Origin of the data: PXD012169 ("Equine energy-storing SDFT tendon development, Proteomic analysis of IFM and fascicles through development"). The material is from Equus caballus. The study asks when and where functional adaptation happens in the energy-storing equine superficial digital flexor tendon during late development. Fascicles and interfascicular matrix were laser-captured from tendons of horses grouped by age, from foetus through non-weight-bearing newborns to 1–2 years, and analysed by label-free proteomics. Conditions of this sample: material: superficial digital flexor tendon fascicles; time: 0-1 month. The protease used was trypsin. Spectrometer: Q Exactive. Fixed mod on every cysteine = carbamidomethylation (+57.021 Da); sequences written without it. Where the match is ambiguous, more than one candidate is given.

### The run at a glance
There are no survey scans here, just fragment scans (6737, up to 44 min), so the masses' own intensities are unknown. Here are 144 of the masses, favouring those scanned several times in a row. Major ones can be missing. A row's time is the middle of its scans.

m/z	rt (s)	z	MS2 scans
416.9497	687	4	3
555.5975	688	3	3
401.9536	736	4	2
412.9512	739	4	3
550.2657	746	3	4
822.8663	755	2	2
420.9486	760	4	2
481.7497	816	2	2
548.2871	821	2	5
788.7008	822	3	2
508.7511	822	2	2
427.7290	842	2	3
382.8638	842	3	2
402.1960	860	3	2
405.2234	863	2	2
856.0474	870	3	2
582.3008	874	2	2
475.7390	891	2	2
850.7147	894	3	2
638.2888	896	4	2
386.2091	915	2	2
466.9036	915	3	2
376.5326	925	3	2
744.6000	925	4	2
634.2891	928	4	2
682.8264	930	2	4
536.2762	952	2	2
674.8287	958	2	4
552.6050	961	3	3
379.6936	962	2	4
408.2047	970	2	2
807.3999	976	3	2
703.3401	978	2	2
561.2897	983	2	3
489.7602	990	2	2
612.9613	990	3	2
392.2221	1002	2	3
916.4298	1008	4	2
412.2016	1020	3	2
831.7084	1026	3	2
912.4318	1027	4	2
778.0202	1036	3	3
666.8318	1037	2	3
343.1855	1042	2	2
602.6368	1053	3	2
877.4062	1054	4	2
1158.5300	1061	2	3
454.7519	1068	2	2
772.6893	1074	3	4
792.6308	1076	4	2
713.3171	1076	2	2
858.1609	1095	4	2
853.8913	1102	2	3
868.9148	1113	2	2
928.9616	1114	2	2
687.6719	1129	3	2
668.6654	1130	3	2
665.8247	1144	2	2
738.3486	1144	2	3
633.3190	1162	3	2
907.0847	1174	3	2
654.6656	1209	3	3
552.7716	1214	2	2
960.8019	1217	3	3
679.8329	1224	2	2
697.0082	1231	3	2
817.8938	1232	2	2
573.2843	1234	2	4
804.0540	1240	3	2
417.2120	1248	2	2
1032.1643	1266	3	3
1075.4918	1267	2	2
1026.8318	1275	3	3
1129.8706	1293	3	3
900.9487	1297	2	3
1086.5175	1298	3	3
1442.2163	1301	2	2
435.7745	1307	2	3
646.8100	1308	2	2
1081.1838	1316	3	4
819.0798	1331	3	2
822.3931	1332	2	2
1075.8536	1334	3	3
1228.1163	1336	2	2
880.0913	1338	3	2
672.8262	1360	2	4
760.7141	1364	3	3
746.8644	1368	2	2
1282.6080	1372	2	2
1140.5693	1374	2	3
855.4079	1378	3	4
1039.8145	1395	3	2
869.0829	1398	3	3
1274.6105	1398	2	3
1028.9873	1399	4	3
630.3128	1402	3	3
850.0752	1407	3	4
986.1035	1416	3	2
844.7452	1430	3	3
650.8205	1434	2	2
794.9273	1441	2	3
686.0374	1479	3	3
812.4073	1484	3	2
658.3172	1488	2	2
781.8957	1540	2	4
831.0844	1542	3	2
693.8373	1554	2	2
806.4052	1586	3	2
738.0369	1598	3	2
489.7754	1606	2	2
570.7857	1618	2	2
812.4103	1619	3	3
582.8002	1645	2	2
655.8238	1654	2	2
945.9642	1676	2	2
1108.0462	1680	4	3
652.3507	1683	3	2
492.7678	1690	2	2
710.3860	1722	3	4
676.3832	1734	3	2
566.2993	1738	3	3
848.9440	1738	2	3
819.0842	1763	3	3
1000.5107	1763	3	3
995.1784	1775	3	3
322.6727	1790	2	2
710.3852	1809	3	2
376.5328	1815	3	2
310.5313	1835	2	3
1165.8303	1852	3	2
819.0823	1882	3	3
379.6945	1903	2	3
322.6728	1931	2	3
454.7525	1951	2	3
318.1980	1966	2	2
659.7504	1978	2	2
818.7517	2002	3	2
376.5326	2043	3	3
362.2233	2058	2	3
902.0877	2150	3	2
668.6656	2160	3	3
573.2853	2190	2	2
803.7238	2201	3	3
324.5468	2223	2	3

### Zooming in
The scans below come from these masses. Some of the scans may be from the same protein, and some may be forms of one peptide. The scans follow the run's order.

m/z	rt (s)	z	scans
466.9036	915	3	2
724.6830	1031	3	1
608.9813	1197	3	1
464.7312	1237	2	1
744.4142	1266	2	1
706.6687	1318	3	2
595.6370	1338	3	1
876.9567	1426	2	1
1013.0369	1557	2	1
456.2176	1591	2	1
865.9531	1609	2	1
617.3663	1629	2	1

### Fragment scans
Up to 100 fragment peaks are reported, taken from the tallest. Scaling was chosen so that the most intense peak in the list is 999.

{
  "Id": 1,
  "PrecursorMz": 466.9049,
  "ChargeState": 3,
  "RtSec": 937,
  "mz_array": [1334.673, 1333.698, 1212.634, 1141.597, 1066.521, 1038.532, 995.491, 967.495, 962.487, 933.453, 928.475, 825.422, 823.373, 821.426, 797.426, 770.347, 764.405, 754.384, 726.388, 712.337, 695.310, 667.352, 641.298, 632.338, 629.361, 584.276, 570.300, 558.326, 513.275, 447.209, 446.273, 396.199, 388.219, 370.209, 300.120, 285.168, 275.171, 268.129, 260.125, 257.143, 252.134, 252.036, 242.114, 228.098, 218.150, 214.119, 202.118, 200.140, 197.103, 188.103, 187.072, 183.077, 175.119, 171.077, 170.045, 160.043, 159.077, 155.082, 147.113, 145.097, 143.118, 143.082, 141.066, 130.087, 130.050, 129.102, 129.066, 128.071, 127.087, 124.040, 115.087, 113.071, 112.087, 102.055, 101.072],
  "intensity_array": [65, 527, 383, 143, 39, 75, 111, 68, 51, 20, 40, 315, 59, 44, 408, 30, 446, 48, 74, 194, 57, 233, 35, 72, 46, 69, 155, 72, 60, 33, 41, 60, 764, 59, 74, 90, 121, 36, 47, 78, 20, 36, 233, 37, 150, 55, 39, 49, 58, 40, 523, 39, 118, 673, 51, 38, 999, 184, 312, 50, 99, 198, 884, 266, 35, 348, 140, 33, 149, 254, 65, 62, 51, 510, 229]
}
Peak annotations:
147.113: y1 +K
218.150: y2 +A
275.171: y3 +G
388.219: y4 +P[Oxidation]
558.326: y6 +GI
1212.634: y13
187.072: b2 +GE
129.102: y1-H2O
130.087: y1-NH3
200.140: y2-H2O
370.209: y4-H2O
823.373: b9-H2O
159.077: a2
242.114: internal-GSP
102.055: E immonium
112.087: R-NH3 immonium
Putative peptide: GERGEAGSPGIP[Oxidation]GAK
Confidence: possible

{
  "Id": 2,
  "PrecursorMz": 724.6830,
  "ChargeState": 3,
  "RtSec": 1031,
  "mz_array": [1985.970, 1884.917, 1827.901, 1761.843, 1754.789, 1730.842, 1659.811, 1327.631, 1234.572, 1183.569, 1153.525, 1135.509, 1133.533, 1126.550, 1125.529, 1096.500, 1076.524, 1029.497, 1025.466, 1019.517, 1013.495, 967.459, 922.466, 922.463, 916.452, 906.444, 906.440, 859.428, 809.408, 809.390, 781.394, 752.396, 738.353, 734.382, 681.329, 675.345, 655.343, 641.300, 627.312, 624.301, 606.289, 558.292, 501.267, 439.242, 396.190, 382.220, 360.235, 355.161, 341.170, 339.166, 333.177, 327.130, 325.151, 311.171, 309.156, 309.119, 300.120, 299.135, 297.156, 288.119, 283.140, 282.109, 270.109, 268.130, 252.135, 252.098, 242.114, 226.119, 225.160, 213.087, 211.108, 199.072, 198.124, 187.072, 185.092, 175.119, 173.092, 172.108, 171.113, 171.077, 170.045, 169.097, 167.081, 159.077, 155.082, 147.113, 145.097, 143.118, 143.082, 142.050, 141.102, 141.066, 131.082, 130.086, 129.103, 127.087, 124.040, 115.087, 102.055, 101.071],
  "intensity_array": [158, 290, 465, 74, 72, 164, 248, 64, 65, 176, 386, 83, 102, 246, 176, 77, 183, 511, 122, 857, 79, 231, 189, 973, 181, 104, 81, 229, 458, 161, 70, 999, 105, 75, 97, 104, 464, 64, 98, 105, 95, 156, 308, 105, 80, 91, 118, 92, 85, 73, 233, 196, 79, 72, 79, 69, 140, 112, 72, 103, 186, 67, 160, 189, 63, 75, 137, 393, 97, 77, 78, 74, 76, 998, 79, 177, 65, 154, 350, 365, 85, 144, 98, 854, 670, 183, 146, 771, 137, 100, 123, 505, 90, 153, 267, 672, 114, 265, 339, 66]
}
Peak annotations:
147.113: y1 +K
333.177: y3 +GE
501.267: y5 +PA
558.292: y6 +G
655.343: y7 +P
752.396: y8 +P
922.463: y10 +P[Oxidation]G
1019.517: y11 +P
1659.811: y18
1730.842: y19 +A
1827.901: y20 +P
1884.917: y21 +G
1985.970: y22 +T
187.072: b2 +GE
288.119: b3 +T
1025.466: b11
1096.500: b12 +A
1153.525: b13 +G
129.103: y1-H2O
130.086: y1-NH3
734.382: y8-H2O
270.109: b3-H2O
327.130: b4-H2O
1135.509: b13-H2O
159.077: a2
1125.529: a13
127.087: internal-GP-CO
141.102: internal-PA-CO
143.082: internal-P[Oxidation]G-CO
155.082: internal-GP
169.097: internal-PA
171.077: internal-P[Oxidation]G
211.108: internal-PP[Oxidation]
226.119: internal-GPA
252.135: internal-GPP
268.130: internal-GPP[Oxidation]
282.109: internal-P[Oxidation]GE-H2O
283.140: internal-GPAG
300.120: internal-P[Oxidation]GE
309.156: internal-GPPG
325.151: internal-GPP[Oxidation]G
339.166: internal-AGPP[Oxidation]
355.161: internal-EAGP
382.220: internal-PAGR
102.055: E immonium
Putative peptide: GETGPAGRP[Oxidation]GEAGPP[Oxidation]GPPGPAGEK
Confidence: likely

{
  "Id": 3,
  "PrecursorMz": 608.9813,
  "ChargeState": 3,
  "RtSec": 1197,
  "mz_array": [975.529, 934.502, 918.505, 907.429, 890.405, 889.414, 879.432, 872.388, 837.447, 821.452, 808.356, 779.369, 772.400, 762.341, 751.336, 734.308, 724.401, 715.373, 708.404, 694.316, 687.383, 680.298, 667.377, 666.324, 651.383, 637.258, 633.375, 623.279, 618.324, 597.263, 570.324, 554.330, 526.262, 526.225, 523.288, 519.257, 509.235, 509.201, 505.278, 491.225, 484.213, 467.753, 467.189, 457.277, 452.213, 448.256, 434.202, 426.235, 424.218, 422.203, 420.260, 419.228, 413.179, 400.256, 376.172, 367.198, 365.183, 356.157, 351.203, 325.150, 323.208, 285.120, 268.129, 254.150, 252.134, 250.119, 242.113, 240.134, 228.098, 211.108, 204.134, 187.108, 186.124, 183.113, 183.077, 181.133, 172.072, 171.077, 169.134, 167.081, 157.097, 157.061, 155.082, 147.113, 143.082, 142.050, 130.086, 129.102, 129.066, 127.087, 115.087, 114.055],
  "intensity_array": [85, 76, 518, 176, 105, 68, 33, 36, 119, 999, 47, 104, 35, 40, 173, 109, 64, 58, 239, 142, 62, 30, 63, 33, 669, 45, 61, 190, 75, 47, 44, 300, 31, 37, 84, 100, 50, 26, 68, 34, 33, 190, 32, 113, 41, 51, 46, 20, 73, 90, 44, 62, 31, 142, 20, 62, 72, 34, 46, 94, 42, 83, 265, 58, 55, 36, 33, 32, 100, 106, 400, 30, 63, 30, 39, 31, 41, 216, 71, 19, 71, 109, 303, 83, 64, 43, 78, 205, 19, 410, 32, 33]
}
Peak annotations:
147.113: y1 +K
204.134: y2 +G
400.256: y4 +PV
457.277: y5 +G
554.330: y6 +P
651.383: y7 +P
708.404: y8 +G
821.452: y9 +P[Oxidation]
918.505: y10 +P
975.529: y11 +G
157.097: b2 +VG
254.150: b3 +P
367.198: b4 +P[Oxidation]
424.218: b5 +G
779.369: b9
907.429: b11 +AG
130.086: y1-NH3
186.124: y2-H2O
187.108: y2-NH3
762.341: b9-NH3
889.414: b11-H2O
890.405: b11-NH3
129.102: a2
879.432: a11
127.087: internal-GP-CO
129.066: internal-AG
143.082: internal-P[Oxidation]G-CO
155.082: internal-GP
171.077: internal-P[Oxidation]G
172.072: internal-GN
183.113: internal-PP[Oxidation]-CO
211.108: internal-PP[Oxidation]
242.113: internal-GPS
252.134: internal-GPP
268.129: internal-GPP[Oxidation]
325.150: internal-GPP[Oxidation]G
351.203: internal-PGPV
356.157: internal-PSGN
365.183: internal-PP[Oxidation]GP
422.203: internal-P[Oxidation]GPPG
448.256: internal-PPGPV
452.213: internal-PP[Oxidation]GPS
484.213: internal-PSGNAG
505.278: internal-PPGPVG
509.235: internal-PP[Oxidation]GPSG
519.257: internal-PP[Oxidation]GPPG
526.225: internal-P[Oxidation]GPSGN
Putative peptide: VGPP[Oxidation]GPSGNAGPP[Oxidation]GPPGPVGK
Confidence: likely

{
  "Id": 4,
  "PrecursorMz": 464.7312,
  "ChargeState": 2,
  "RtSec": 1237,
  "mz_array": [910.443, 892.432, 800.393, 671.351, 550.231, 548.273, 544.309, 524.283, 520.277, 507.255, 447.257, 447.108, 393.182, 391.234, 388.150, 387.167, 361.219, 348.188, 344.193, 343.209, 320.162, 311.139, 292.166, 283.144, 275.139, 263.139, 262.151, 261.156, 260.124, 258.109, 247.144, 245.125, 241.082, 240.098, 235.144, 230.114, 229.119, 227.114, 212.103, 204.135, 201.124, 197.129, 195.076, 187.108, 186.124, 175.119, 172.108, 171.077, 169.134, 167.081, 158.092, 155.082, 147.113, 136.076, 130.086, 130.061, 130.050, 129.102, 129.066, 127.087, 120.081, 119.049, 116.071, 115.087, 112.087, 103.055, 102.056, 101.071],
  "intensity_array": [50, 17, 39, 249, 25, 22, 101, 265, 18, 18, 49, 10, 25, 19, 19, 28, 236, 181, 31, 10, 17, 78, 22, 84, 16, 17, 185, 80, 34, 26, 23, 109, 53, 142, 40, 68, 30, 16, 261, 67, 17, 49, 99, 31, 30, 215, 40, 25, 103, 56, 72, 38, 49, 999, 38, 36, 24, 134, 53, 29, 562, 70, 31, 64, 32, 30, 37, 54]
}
Peak annotations:
175.119: y1 +R
262.151: y2 +S
361.219: y3 +V
524.283: y4 +Y
671.351: y5 +F
800.393: y6 +E
258.109: b2 +QE
158.092: y1-NH3
245.125: y2-NH3
343.209: y3-H2O
344.193: y3-NH3
507.255: y4-NH3
240.098: b2-H2O
241.082: b2-NH3
387.167: b3-H2O
388.150: b3-NH3
550.231: b4-H2O
101.071: a1
230.114: a2
187.108: internal-VS
235.144: internal-YV-CO
263.139: internal-YV
283.144: internal-FY-CO
311.139: internal-FY
102.056: E immonium
112.087: R-NH3 immonium
120.081: F immonium
136.076: Y immonium
Putative peptide: QEFYVSR
Confidence: confident

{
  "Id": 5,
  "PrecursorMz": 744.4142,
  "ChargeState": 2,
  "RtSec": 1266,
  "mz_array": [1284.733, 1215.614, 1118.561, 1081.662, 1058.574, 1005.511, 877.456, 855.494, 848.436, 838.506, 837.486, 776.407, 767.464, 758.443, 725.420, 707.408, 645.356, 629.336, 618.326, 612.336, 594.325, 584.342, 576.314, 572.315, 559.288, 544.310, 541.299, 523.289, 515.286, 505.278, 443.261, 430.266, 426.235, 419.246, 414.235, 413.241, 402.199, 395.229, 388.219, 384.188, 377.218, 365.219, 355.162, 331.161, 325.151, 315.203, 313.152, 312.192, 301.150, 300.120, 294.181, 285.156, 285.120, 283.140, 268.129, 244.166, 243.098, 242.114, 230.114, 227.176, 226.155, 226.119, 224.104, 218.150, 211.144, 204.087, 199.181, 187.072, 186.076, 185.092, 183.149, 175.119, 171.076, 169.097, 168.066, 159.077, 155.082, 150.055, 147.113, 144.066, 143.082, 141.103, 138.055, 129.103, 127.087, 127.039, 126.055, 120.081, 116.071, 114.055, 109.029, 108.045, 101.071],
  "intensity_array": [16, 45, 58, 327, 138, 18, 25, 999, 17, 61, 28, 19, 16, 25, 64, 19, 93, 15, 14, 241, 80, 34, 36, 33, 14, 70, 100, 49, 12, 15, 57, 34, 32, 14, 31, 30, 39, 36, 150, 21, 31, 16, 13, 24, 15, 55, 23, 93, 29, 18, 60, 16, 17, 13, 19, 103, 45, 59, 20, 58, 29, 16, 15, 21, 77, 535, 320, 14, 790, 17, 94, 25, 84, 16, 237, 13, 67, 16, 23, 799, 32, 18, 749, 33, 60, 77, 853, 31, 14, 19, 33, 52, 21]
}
Peak annotations:
147.113: y1 +K
244.166: y2 +P
315.203: y3 +A
443.261: y4 +Q
544.310: y5 +T
645.356: y6 +T
758.443: y7 +L
855.494: y8 +P
227.176: b2 +LI
767.464: b7
838.506: b8 +A
129.103: y1-H2O
226.155: y2-H2O
426.235: y4-NH3
837.486: y8-H2O
419.246: y8-H2O^2+
199.181: a2
138.055: ox HexNAc fragment
144.066: ox HexNAc fragment
168.066: ox HexNAc-2H2O
186.076: ox HexNAc-H2O
204.087: ox HexNAc
1081.662: Y0
1284.733: Y1
141.103: internal-AP-CO
169.097: internal-AP
183.149: internal-IP-CO
211.144: internal-IP
230.114: internal-TQ
283.140: internal-TQA-H2O
294.181: internal-PLT-H2O
301.150: internal-TQA
312.192: internal-PLT
313.152: internal-TTQ-H2O
331.161: internal-TTQ
402.199: internal-TTQA
413.241: internal-PLTT
541.299: internal-PLTTQ
612.336: internal-PLTTQA
101.071: Q immonium
Putative peptide: LIPLTTQAPK with O-linked sugar of composition HexNAc2 (+406.159 Da) (unlocalised)
Confidence: probable

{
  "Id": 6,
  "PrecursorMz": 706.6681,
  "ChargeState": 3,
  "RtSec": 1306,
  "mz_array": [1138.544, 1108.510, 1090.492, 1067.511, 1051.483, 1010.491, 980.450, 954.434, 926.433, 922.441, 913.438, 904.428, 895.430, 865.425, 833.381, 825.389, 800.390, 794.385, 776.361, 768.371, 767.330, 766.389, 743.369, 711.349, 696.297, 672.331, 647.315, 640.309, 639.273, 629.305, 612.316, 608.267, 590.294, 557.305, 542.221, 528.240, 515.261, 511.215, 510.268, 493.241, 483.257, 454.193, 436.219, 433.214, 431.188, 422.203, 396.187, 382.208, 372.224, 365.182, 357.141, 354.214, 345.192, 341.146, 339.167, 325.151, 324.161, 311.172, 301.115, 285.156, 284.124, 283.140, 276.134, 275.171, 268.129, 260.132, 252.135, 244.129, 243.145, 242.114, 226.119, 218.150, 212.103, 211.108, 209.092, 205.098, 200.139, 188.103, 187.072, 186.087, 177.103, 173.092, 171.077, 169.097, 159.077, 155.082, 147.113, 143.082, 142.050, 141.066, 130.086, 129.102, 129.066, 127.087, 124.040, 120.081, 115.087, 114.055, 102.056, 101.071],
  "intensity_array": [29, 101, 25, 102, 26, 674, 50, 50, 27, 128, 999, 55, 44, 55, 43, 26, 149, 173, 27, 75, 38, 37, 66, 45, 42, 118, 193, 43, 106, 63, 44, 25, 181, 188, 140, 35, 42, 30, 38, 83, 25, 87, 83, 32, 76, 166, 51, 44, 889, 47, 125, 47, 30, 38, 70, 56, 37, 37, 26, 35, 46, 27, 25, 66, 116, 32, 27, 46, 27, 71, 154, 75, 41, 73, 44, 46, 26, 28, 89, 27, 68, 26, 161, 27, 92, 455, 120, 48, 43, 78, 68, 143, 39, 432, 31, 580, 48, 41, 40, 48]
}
Peak annotations:
147.113: y1 +K
218.150: y2 +A
275.171: y3 +G
372.224: y4 +P
557.305: y6 +GQ
672.331: y7 +D
743.369: y8 +A
800.390: y9 +G
913.438: y10 +P[Oxidation]
1010.491: y11 +P
1067.511: y12 +G
1138.544: y13 +A
187.072: b2 +GE
357.141: b4 +P[Oxidation]G
454.193: b5 +P
608.267: b7 +PG
776.361: b9 +PA
833.381: b10 +G
980.450: b11 +F
1051.483: b12 +A
1108.510: b13 +G
129.102: y1-H2O
130.086: y1-NH3
200.139: y2-H2O
354.214: y4-H2O
483.257: y5-NH3
895.430: y10-H2O
1090.492: b13-H2O
159.077: a2
127.087: internal-GP-CO
129.066: internal-AG
143.082: internal-P[Oxidation]G-CO
155.082: internal-GP
169.097: internal-PA
171.077: internal-P[Oxidation]G
177.103: internal-GF-CO
186.087: internal-GQ
205.098: internal-GF
211.108: internal-PP[Oxidation]
226.119: internal-QP
242.114: internal-P[Oxidation]GA
252.135: internal-GPP
268.129: internal-P[Oxidation]GP
276.134: internal-AGF
283.140: internal-GQP
301.115: internal-DGQ
325.151: internal-GPP[Oxidation]G
339.167: internal-AGPP[Oxidation]
365.182: internal-P[Oxidation]GPP
422.203: internal-P[Oxidation]GPPG
511.215: internal-PP[Oxidation]GADG
542.221: internal-P[Oxidation]GADGQ
101.071: Q immonium
102.056: E immonium
120.081: F immonium
Putative peptide: GEP[Oxidation]GPPGPAGFAGPP[Oxidation]GADGQPGAK
Confidence: possible
Other possibilities: GEPGPP[Oxidation]GPAGFAGPP[Oxidation]GADGQPGAK - unlikely; GEPGP[Oxidation]PGPAGFAGPP[Oxidation]GADGQPGAK - unlikely

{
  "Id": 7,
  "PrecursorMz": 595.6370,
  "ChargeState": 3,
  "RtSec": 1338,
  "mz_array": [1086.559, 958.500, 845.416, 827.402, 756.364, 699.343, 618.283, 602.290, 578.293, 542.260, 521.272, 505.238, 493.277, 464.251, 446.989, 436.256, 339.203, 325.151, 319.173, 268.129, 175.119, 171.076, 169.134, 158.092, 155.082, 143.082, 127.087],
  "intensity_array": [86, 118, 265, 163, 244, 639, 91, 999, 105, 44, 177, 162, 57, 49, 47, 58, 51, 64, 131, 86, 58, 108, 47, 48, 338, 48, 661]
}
Peak annotations:
175.119: y1 +R
319.173: y3 +SG
505.238: y5 +GE
602.290: y6 +P
699.343: y7 +P
756.364: y8 +G
827.402: y9 +A
155.082: b2 +GP
268.129: b3 +P[Oxidation]
325.151: b4 +G
521.272: b6 +PV
578.293: b7 +G
845.416: b10 +PP[Oxidation]G
958.500: b11 +L
1086.559: b13 +AG
158.092: y1-NH3
127.087: a2
493.277: a6
143.082: internal-P[Oxidation]G-CO
171.076: internal-P[Oxidation]G
339.203: internal-LAGP
464.251: internal-PP[Oxidation]GPV
Putative peptide: GPP[Oxidation]GPVGPP[Oxidation]GLAGPPGESGR
Confidence: likely

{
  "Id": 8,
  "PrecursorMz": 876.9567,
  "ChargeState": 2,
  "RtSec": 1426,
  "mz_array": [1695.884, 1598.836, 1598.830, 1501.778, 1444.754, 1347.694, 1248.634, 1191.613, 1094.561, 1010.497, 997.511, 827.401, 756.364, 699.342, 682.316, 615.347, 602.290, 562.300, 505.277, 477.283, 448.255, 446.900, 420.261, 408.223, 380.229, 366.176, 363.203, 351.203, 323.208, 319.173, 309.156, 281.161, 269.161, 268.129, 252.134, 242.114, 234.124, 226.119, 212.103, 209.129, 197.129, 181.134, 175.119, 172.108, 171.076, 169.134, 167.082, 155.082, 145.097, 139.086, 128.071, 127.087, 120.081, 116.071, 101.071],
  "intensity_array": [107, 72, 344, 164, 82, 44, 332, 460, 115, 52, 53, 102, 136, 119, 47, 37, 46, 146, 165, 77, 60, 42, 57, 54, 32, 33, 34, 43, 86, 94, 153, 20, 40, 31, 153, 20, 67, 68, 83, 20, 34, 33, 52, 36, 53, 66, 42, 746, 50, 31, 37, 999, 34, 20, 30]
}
Peak annotations:
175.119: y1 +R
319.173: y3 +SG
602.290: y6 +PGE
699.342: y7 +P
756.364: y8 +G
827.401: y9 +A
997.511: y11 +GL
1094.561: y12 +P
1191.613: y13 +P
1248.634: y14 +G
1347.694: y15 +V
1444.754: y16 +P
1501.778: y17 +G
1598.830: y18 +P
1695.884: y19 +P
155.082: b2 +GP
252.134: b3 +P
309.156: b4 +G
505.277: b6 +PV
562.300: b7 +G
682.316: y7-NH3
234.124: b3-H2O
127.087: a2
281.161: a4
477.283: a6
169.134: internal-PV-CO
197.129: internal-PV
226.119: internal-AGP
351.203: internal-PGPV
408.223: internal-PGPVG
448.255: internal-PPGPV
Putative peptide: GPPGPVGPPGLAGPPGESGR
Confidence: confident

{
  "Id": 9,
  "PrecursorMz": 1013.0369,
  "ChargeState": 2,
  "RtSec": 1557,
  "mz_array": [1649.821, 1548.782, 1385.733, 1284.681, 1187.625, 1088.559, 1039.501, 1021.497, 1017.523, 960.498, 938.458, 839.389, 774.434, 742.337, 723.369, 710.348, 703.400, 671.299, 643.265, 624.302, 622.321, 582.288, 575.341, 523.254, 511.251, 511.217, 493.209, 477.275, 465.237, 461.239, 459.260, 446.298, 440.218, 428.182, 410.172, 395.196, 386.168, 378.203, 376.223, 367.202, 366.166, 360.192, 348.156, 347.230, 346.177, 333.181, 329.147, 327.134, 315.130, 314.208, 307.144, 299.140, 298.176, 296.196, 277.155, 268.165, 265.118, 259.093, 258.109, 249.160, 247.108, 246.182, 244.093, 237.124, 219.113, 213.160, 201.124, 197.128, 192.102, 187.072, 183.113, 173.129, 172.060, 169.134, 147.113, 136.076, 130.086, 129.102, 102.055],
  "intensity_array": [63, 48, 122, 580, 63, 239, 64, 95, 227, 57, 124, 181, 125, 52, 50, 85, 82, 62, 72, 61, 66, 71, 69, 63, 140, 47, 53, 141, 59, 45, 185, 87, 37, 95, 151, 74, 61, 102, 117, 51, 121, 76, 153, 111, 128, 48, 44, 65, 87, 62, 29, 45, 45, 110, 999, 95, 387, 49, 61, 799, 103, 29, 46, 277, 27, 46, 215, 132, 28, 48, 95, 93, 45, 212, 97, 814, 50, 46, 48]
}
Peak annotations:
147.113: y1 +K
246.182: y2 +V
347.230: y3 +T
446.298: y4 +V
575.341: y5 +E
703.400: y6 +Q
774.434: y7 +A
960.498: y9 +GE
1017.523: y10 +G
1088.559: y11 +A
1187.625: y12 +V
1284.681: y13 +P
1385.733: y14 +T
1548.782: y15 +Y
277.155: b2 +YL
376.223: b3 +V
477.275: b4 +T
129.102: y1-H2O
130.086: y1-NH3
459.260: b4-H2O
622.321: b5-H2O
723.369: b6-H2O
249.160: a2
169.134: internal-PV-CO
173.129: internal-VT-CO
183.113: internal-VT-H2O
187.072: internal-GE
197.128: internal-PV
201.124: internal-VT
213.160: internal-LV
237.124: internal-TY-CO
244.093: internal-GGE
247.108: internal-TY-H2O
258.109: internal-QE
265.118: internal-TY
268.165: internal-PVA
296.196: internal-LVT-H2O
298.176: internal-TPV
314.208: internal-LVT
315.130: internal-AGGE
329.147: internal-EAQ
348.156: internal-TYT-H2O
366.166: internal-TYT
386.168: internal-GEAQ
461.239: internal-YTPV
465.237: internal-VTYT
511.251: internal-PVAGGE
102.055: E immonium
136.076: Y immonium
Putative peptide: YLVTYTPVAGGEAQEVTVK
Confidence: confident

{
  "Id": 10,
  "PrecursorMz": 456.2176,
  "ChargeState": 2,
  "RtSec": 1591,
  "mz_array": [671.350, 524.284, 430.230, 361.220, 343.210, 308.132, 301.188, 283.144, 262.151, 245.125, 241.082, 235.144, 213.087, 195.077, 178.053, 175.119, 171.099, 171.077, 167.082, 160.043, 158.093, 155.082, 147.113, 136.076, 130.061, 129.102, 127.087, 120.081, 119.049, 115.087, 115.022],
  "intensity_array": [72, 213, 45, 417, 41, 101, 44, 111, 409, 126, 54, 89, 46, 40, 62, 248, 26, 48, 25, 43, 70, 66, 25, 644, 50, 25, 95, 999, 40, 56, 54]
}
Against scan 4, the neutral mass is about 17.03 Da lighter. Recurring here: that scan's y1, y2, y3, y4 and y5. Shifted by that mass: scan 4's b2 to 241.082.
Peak annotations:
175.119: y1 +R
262.151: y2 +S
361.220: y3 +V
524.284: y4 +Y
671.350: y5 +F
241.082: b2 +[Gln->pyro-Glu]-QE
158.093: y1-NH3
245.125: y2-NH3
343.210: y3-H2O
213.087: a2
120.081: F immonium
136.076: Y immonium
Putative peptide: [Gln->pyro-Glu]-QEFYVSR
Confidence: confident

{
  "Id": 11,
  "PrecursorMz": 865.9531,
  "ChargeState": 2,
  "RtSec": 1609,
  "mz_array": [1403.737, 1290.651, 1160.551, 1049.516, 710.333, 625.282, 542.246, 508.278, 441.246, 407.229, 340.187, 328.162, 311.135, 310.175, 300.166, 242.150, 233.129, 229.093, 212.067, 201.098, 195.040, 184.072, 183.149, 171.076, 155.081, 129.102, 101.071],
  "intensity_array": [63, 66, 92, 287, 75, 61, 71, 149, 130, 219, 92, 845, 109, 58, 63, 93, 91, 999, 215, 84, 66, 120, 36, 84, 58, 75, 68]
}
Peak annotations:
310.175: y2 +YK
407.229: y3 +P
508.278: y4 +T
710.333: y6 +SD
1049.516: y9 +PLQ[Deamidated]
1290.651: y11 +LQ
1403.737: y12 +I
229.093: b2 +NN
328.162: b3 +V
441.246: b4 +I
129.102: y1-H2O
1160.551: y10-NH3
212.067: b2-NH3
311.135: b3-NH3
201.098: a2
300.166: a3
242.150: internal-LQ
340.187: internal-PLQ[Deamidated]
542.246: internal-PLQ[Deamidated]SD
101.071: Q immonium
Putative peptide: NNVILQPLQ[Deamidated]SDTPYK
Confidence: probable

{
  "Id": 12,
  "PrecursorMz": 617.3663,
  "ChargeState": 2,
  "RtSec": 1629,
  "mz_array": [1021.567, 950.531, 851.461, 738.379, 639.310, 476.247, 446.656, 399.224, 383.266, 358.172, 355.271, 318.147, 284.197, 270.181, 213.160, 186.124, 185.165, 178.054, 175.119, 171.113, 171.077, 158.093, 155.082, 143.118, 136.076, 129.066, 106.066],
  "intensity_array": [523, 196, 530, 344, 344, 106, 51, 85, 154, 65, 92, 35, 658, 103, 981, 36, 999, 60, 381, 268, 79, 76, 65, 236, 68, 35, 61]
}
Peak annotations:
175.119: y1 +R
476.247: y4 +TAE
639.310: y5 +Y
738.379: y6 +V
851.461: y7 +L
950.531: y8 +V
1021.567: y9 +A
213.160: b2 +LV
284.197: b3 +A
383.266: b4 +V
158.093: y1-NH3
358.172: y3-NH3
185.165: a2
355.271: a4
143.118: internal-VA-CO
171.113: internal-VA
270.181: internal-VAV
136.076: Y immonium
Putative peptide: LVAVLVYTAER
Confidence: confident

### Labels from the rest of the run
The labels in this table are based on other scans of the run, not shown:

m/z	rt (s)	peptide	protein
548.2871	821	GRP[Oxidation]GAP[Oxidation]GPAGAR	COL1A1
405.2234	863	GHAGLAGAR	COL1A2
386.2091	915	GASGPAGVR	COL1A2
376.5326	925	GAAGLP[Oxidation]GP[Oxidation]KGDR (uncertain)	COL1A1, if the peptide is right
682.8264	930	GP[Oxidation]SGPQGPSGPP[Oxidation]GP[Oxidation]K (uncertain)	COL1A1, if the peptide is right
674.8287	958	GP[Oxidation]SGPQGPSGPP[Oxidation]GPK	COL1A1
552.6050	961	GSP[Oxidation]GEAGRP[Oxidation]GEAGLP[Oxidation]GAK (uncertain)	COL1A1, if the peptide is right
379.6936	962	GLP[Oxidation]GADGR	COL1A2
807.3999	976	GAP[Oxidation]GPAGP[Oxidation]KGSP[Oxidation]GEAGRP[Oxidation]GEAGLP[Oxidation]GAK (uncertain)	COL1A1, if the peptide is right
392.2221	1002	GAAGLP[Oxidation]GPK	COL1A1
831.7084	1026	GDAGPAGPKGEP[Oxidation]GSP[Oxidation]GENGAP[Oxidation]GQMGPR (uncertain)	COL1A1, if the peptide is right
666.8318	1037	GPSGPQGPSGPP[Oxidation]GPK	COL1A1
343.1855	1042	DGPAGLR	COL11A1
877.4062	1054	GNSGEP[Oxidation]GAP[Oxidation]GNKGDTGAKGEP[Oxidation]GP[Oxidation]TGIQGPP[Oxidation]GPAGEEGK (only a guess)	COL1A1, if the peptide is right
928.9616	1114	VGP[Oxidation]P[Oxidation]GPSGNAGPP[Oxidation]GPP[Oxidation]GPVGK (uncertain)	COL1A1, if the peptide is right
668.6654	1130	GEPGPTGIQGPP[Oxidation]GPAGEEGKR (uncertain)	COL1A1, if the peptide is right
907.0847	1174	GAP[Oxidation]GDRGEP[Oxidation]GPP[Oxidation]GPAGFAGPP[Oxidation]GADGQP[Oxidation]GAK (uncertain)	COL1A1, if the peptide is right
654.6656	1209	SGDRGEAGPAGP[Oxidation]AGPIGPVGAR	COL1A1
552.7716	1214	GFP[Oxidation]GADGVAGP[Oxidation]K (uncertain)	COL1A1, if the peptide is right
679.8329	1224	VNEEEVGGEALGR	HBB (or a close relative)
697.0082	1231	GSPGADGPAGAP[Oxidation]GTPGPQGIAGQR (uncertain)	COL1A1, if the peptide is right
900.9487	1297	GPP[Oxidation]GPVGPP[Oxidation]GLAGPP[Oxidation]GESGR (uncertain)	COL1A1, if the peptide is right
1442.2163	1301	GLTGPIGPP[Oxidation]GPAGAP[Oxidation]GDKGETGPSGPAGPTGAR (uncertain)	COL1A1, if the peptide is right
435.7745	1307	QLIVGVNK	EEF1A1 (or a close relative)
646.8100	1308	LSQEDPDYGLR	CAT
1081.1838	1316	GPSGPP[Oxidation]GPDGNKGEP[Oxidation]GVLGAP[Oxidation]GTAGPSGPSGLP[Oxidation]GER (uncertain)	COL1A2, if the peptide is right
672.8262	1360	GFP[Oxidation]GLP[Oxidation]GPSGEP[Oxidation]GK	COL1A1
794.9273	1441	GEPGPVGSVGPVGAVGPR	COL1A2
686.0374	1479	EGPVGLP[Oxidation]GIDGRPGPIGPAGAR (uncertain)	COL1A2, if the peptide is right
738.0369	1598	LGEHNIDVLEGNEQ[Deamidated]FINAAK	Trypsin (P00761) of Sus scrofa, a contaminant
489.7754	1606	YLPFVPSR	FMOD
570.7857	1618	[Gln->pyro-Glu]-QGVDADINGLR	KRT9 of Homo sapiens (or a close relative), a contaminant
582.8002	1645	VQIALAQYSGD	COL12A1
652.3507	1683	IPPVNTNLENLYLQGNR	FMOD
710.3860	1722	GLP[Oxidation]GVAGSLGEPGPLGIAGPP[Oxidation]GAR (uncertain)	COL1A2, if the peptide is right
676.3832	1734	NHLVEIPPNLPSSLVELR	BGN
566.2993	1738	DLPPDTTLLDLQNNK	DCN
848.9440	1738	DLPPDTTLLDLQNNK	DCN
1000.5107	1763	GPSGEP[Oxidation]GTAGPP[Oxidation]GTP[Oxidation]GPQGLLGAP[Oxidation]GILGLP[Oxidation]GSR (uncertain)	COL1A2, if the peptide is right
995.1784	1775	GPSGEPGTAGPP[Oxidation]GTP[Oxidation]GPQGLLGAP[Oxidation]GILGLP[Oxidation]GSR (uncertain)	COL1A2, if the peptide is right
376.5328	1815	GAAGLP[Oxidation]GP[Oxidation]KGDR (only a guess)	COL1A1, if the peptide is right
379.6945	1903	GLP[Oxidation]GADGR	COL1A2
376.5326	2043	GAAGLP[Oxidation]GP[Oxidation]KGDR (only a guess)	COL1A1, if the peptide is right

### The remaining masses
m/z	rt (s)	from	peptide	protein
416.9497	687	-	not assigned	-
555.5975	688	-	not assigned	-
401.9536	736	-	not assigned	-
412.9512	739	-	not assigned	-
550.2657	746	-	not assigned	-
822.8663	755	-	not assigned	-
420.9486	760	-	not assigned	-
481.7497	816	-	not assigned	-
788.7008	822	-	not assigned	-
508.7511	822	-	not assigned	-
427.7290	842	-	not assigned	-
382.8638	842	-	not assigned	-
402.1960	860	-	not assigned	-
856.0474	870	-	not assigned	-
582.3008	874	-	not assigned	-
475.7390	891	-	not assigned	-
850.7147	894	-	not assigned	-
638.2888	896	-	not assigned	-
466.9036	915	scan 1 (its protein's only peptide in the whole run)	GERGEAGSPGIP[Oxidation]GAK (only a guess)	COL3A1, if the peptide is right (rests on one peptide)
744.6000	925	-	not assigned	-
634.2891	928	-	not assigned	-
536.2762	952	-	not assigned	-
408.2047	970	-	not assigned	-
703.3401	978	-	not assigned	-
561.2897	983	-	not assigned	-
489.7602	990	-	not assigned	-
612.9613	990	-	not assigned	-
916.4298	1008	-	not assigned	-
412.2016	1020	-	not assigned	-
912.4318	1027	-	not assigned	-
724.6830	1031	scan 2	GETGPAGRP[Oxidation]GEAGPP[Oxidation]GPPGPAGEK (uncertain)	COL1A1, if the peptide is right
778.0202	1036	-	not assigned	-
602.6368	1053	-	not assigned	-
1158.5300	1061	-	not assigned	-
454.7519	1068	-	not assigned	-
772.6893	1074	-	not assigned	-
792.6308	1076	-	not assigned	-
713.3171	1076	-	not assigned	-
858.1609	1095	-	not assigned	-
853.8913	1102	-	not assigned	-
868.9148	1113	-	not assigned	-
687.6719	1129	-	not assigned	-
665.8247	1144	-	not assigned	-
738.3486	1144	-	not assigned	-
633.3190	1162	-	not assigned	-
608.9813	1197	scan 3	VGPP[Oxidation]GPSGNAGPP[Oxidation]GPPGPVGK (uncertain)	COL1A1, if the peptide is right
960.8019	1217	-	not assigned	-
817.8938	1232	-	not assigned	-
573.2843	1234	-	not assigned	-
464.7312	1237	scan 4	QEFYVSR	COL12A1
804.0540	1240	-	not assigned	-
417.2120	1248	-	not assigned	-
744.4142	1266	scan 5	LIPLTTQAPK, carrying O-linked sugar of composition HexNAc2 (+406.159 Da) at an undetermined site	COL12A1
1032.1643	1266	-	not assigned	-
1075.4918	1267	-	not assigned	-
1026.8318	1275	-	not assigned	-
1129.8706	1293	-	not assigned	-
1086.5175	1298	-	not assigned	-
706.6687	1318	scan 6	GEP[Oxidation]GPPGPAGFAGPP[Oxidation]GADGQPGAK (only a guess)	COL1A1, if the peptide is right
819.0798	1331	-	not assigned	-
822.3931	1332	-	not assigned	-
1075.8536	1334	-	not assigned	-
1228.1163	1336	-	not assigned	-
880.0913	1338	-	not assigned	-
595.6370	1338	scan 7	GPP[Oxidation]GPVGPP[Oxidation]GLAGPPGESGR (uncertain)	COL1A1, if the peptide is right
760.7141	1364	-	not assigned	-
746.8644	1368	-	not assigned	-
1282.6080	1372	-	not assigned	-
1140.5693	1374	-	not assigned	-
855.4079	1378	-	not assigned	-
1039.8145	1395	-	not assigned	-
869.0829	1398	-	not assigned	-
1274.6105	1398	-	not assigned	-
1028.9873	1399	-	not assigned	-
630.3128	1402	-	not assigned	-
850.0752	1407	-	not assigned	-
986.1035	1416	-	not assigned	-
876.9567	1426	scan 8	GPPGPVGPPGLAGPPGESGR	COL1A1
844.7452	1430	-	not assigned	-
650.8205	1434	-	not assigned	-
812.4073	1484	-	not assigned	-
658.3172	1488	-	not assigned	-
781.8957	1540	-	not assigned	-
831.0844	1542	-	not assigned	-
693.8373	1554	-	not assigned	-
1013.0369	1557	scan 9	YLVTYTPVAGGEAQEVTVK	COL12A1
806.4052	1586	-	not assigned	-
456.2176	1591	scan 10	[Gln->pyro-Glu]-QEFYVSR	COL12A1
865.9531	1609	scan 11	NNVILQPLQ[Deamidated]SDTPYK	COL12A1
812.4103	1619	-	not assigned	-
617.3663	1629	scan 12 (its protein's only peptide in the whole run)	LVAVLVYTAER	COL6A2 (rests on one peptide)
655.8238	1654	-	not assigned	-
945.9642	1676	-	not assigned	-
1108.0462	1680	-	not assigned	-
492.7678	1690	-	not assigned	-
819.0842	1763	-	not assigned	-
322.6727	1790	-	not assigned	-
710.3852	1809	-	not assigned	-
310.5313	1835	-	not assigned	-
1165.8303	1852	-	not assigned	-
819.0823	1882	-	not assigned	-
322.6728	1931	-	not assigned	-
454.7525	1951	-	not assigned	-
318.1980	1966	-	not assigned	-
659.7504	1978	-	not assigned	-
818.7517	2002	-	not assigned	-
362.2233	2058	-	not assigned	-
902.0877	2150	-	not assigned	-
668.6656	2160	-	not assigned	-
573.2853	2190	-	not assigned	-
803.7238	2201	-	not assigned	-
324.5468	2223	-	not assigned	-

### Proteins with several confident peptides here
- Scans 4, 5, 9, 10 and 11: 4 peptides of Collagen alpha-1(XII) chain (COL12A1, A0A3Q2HPX3). These scans cover residues 844-862, 1428-1434, 1746-1755 and 2080-2094 of its 3120 residues.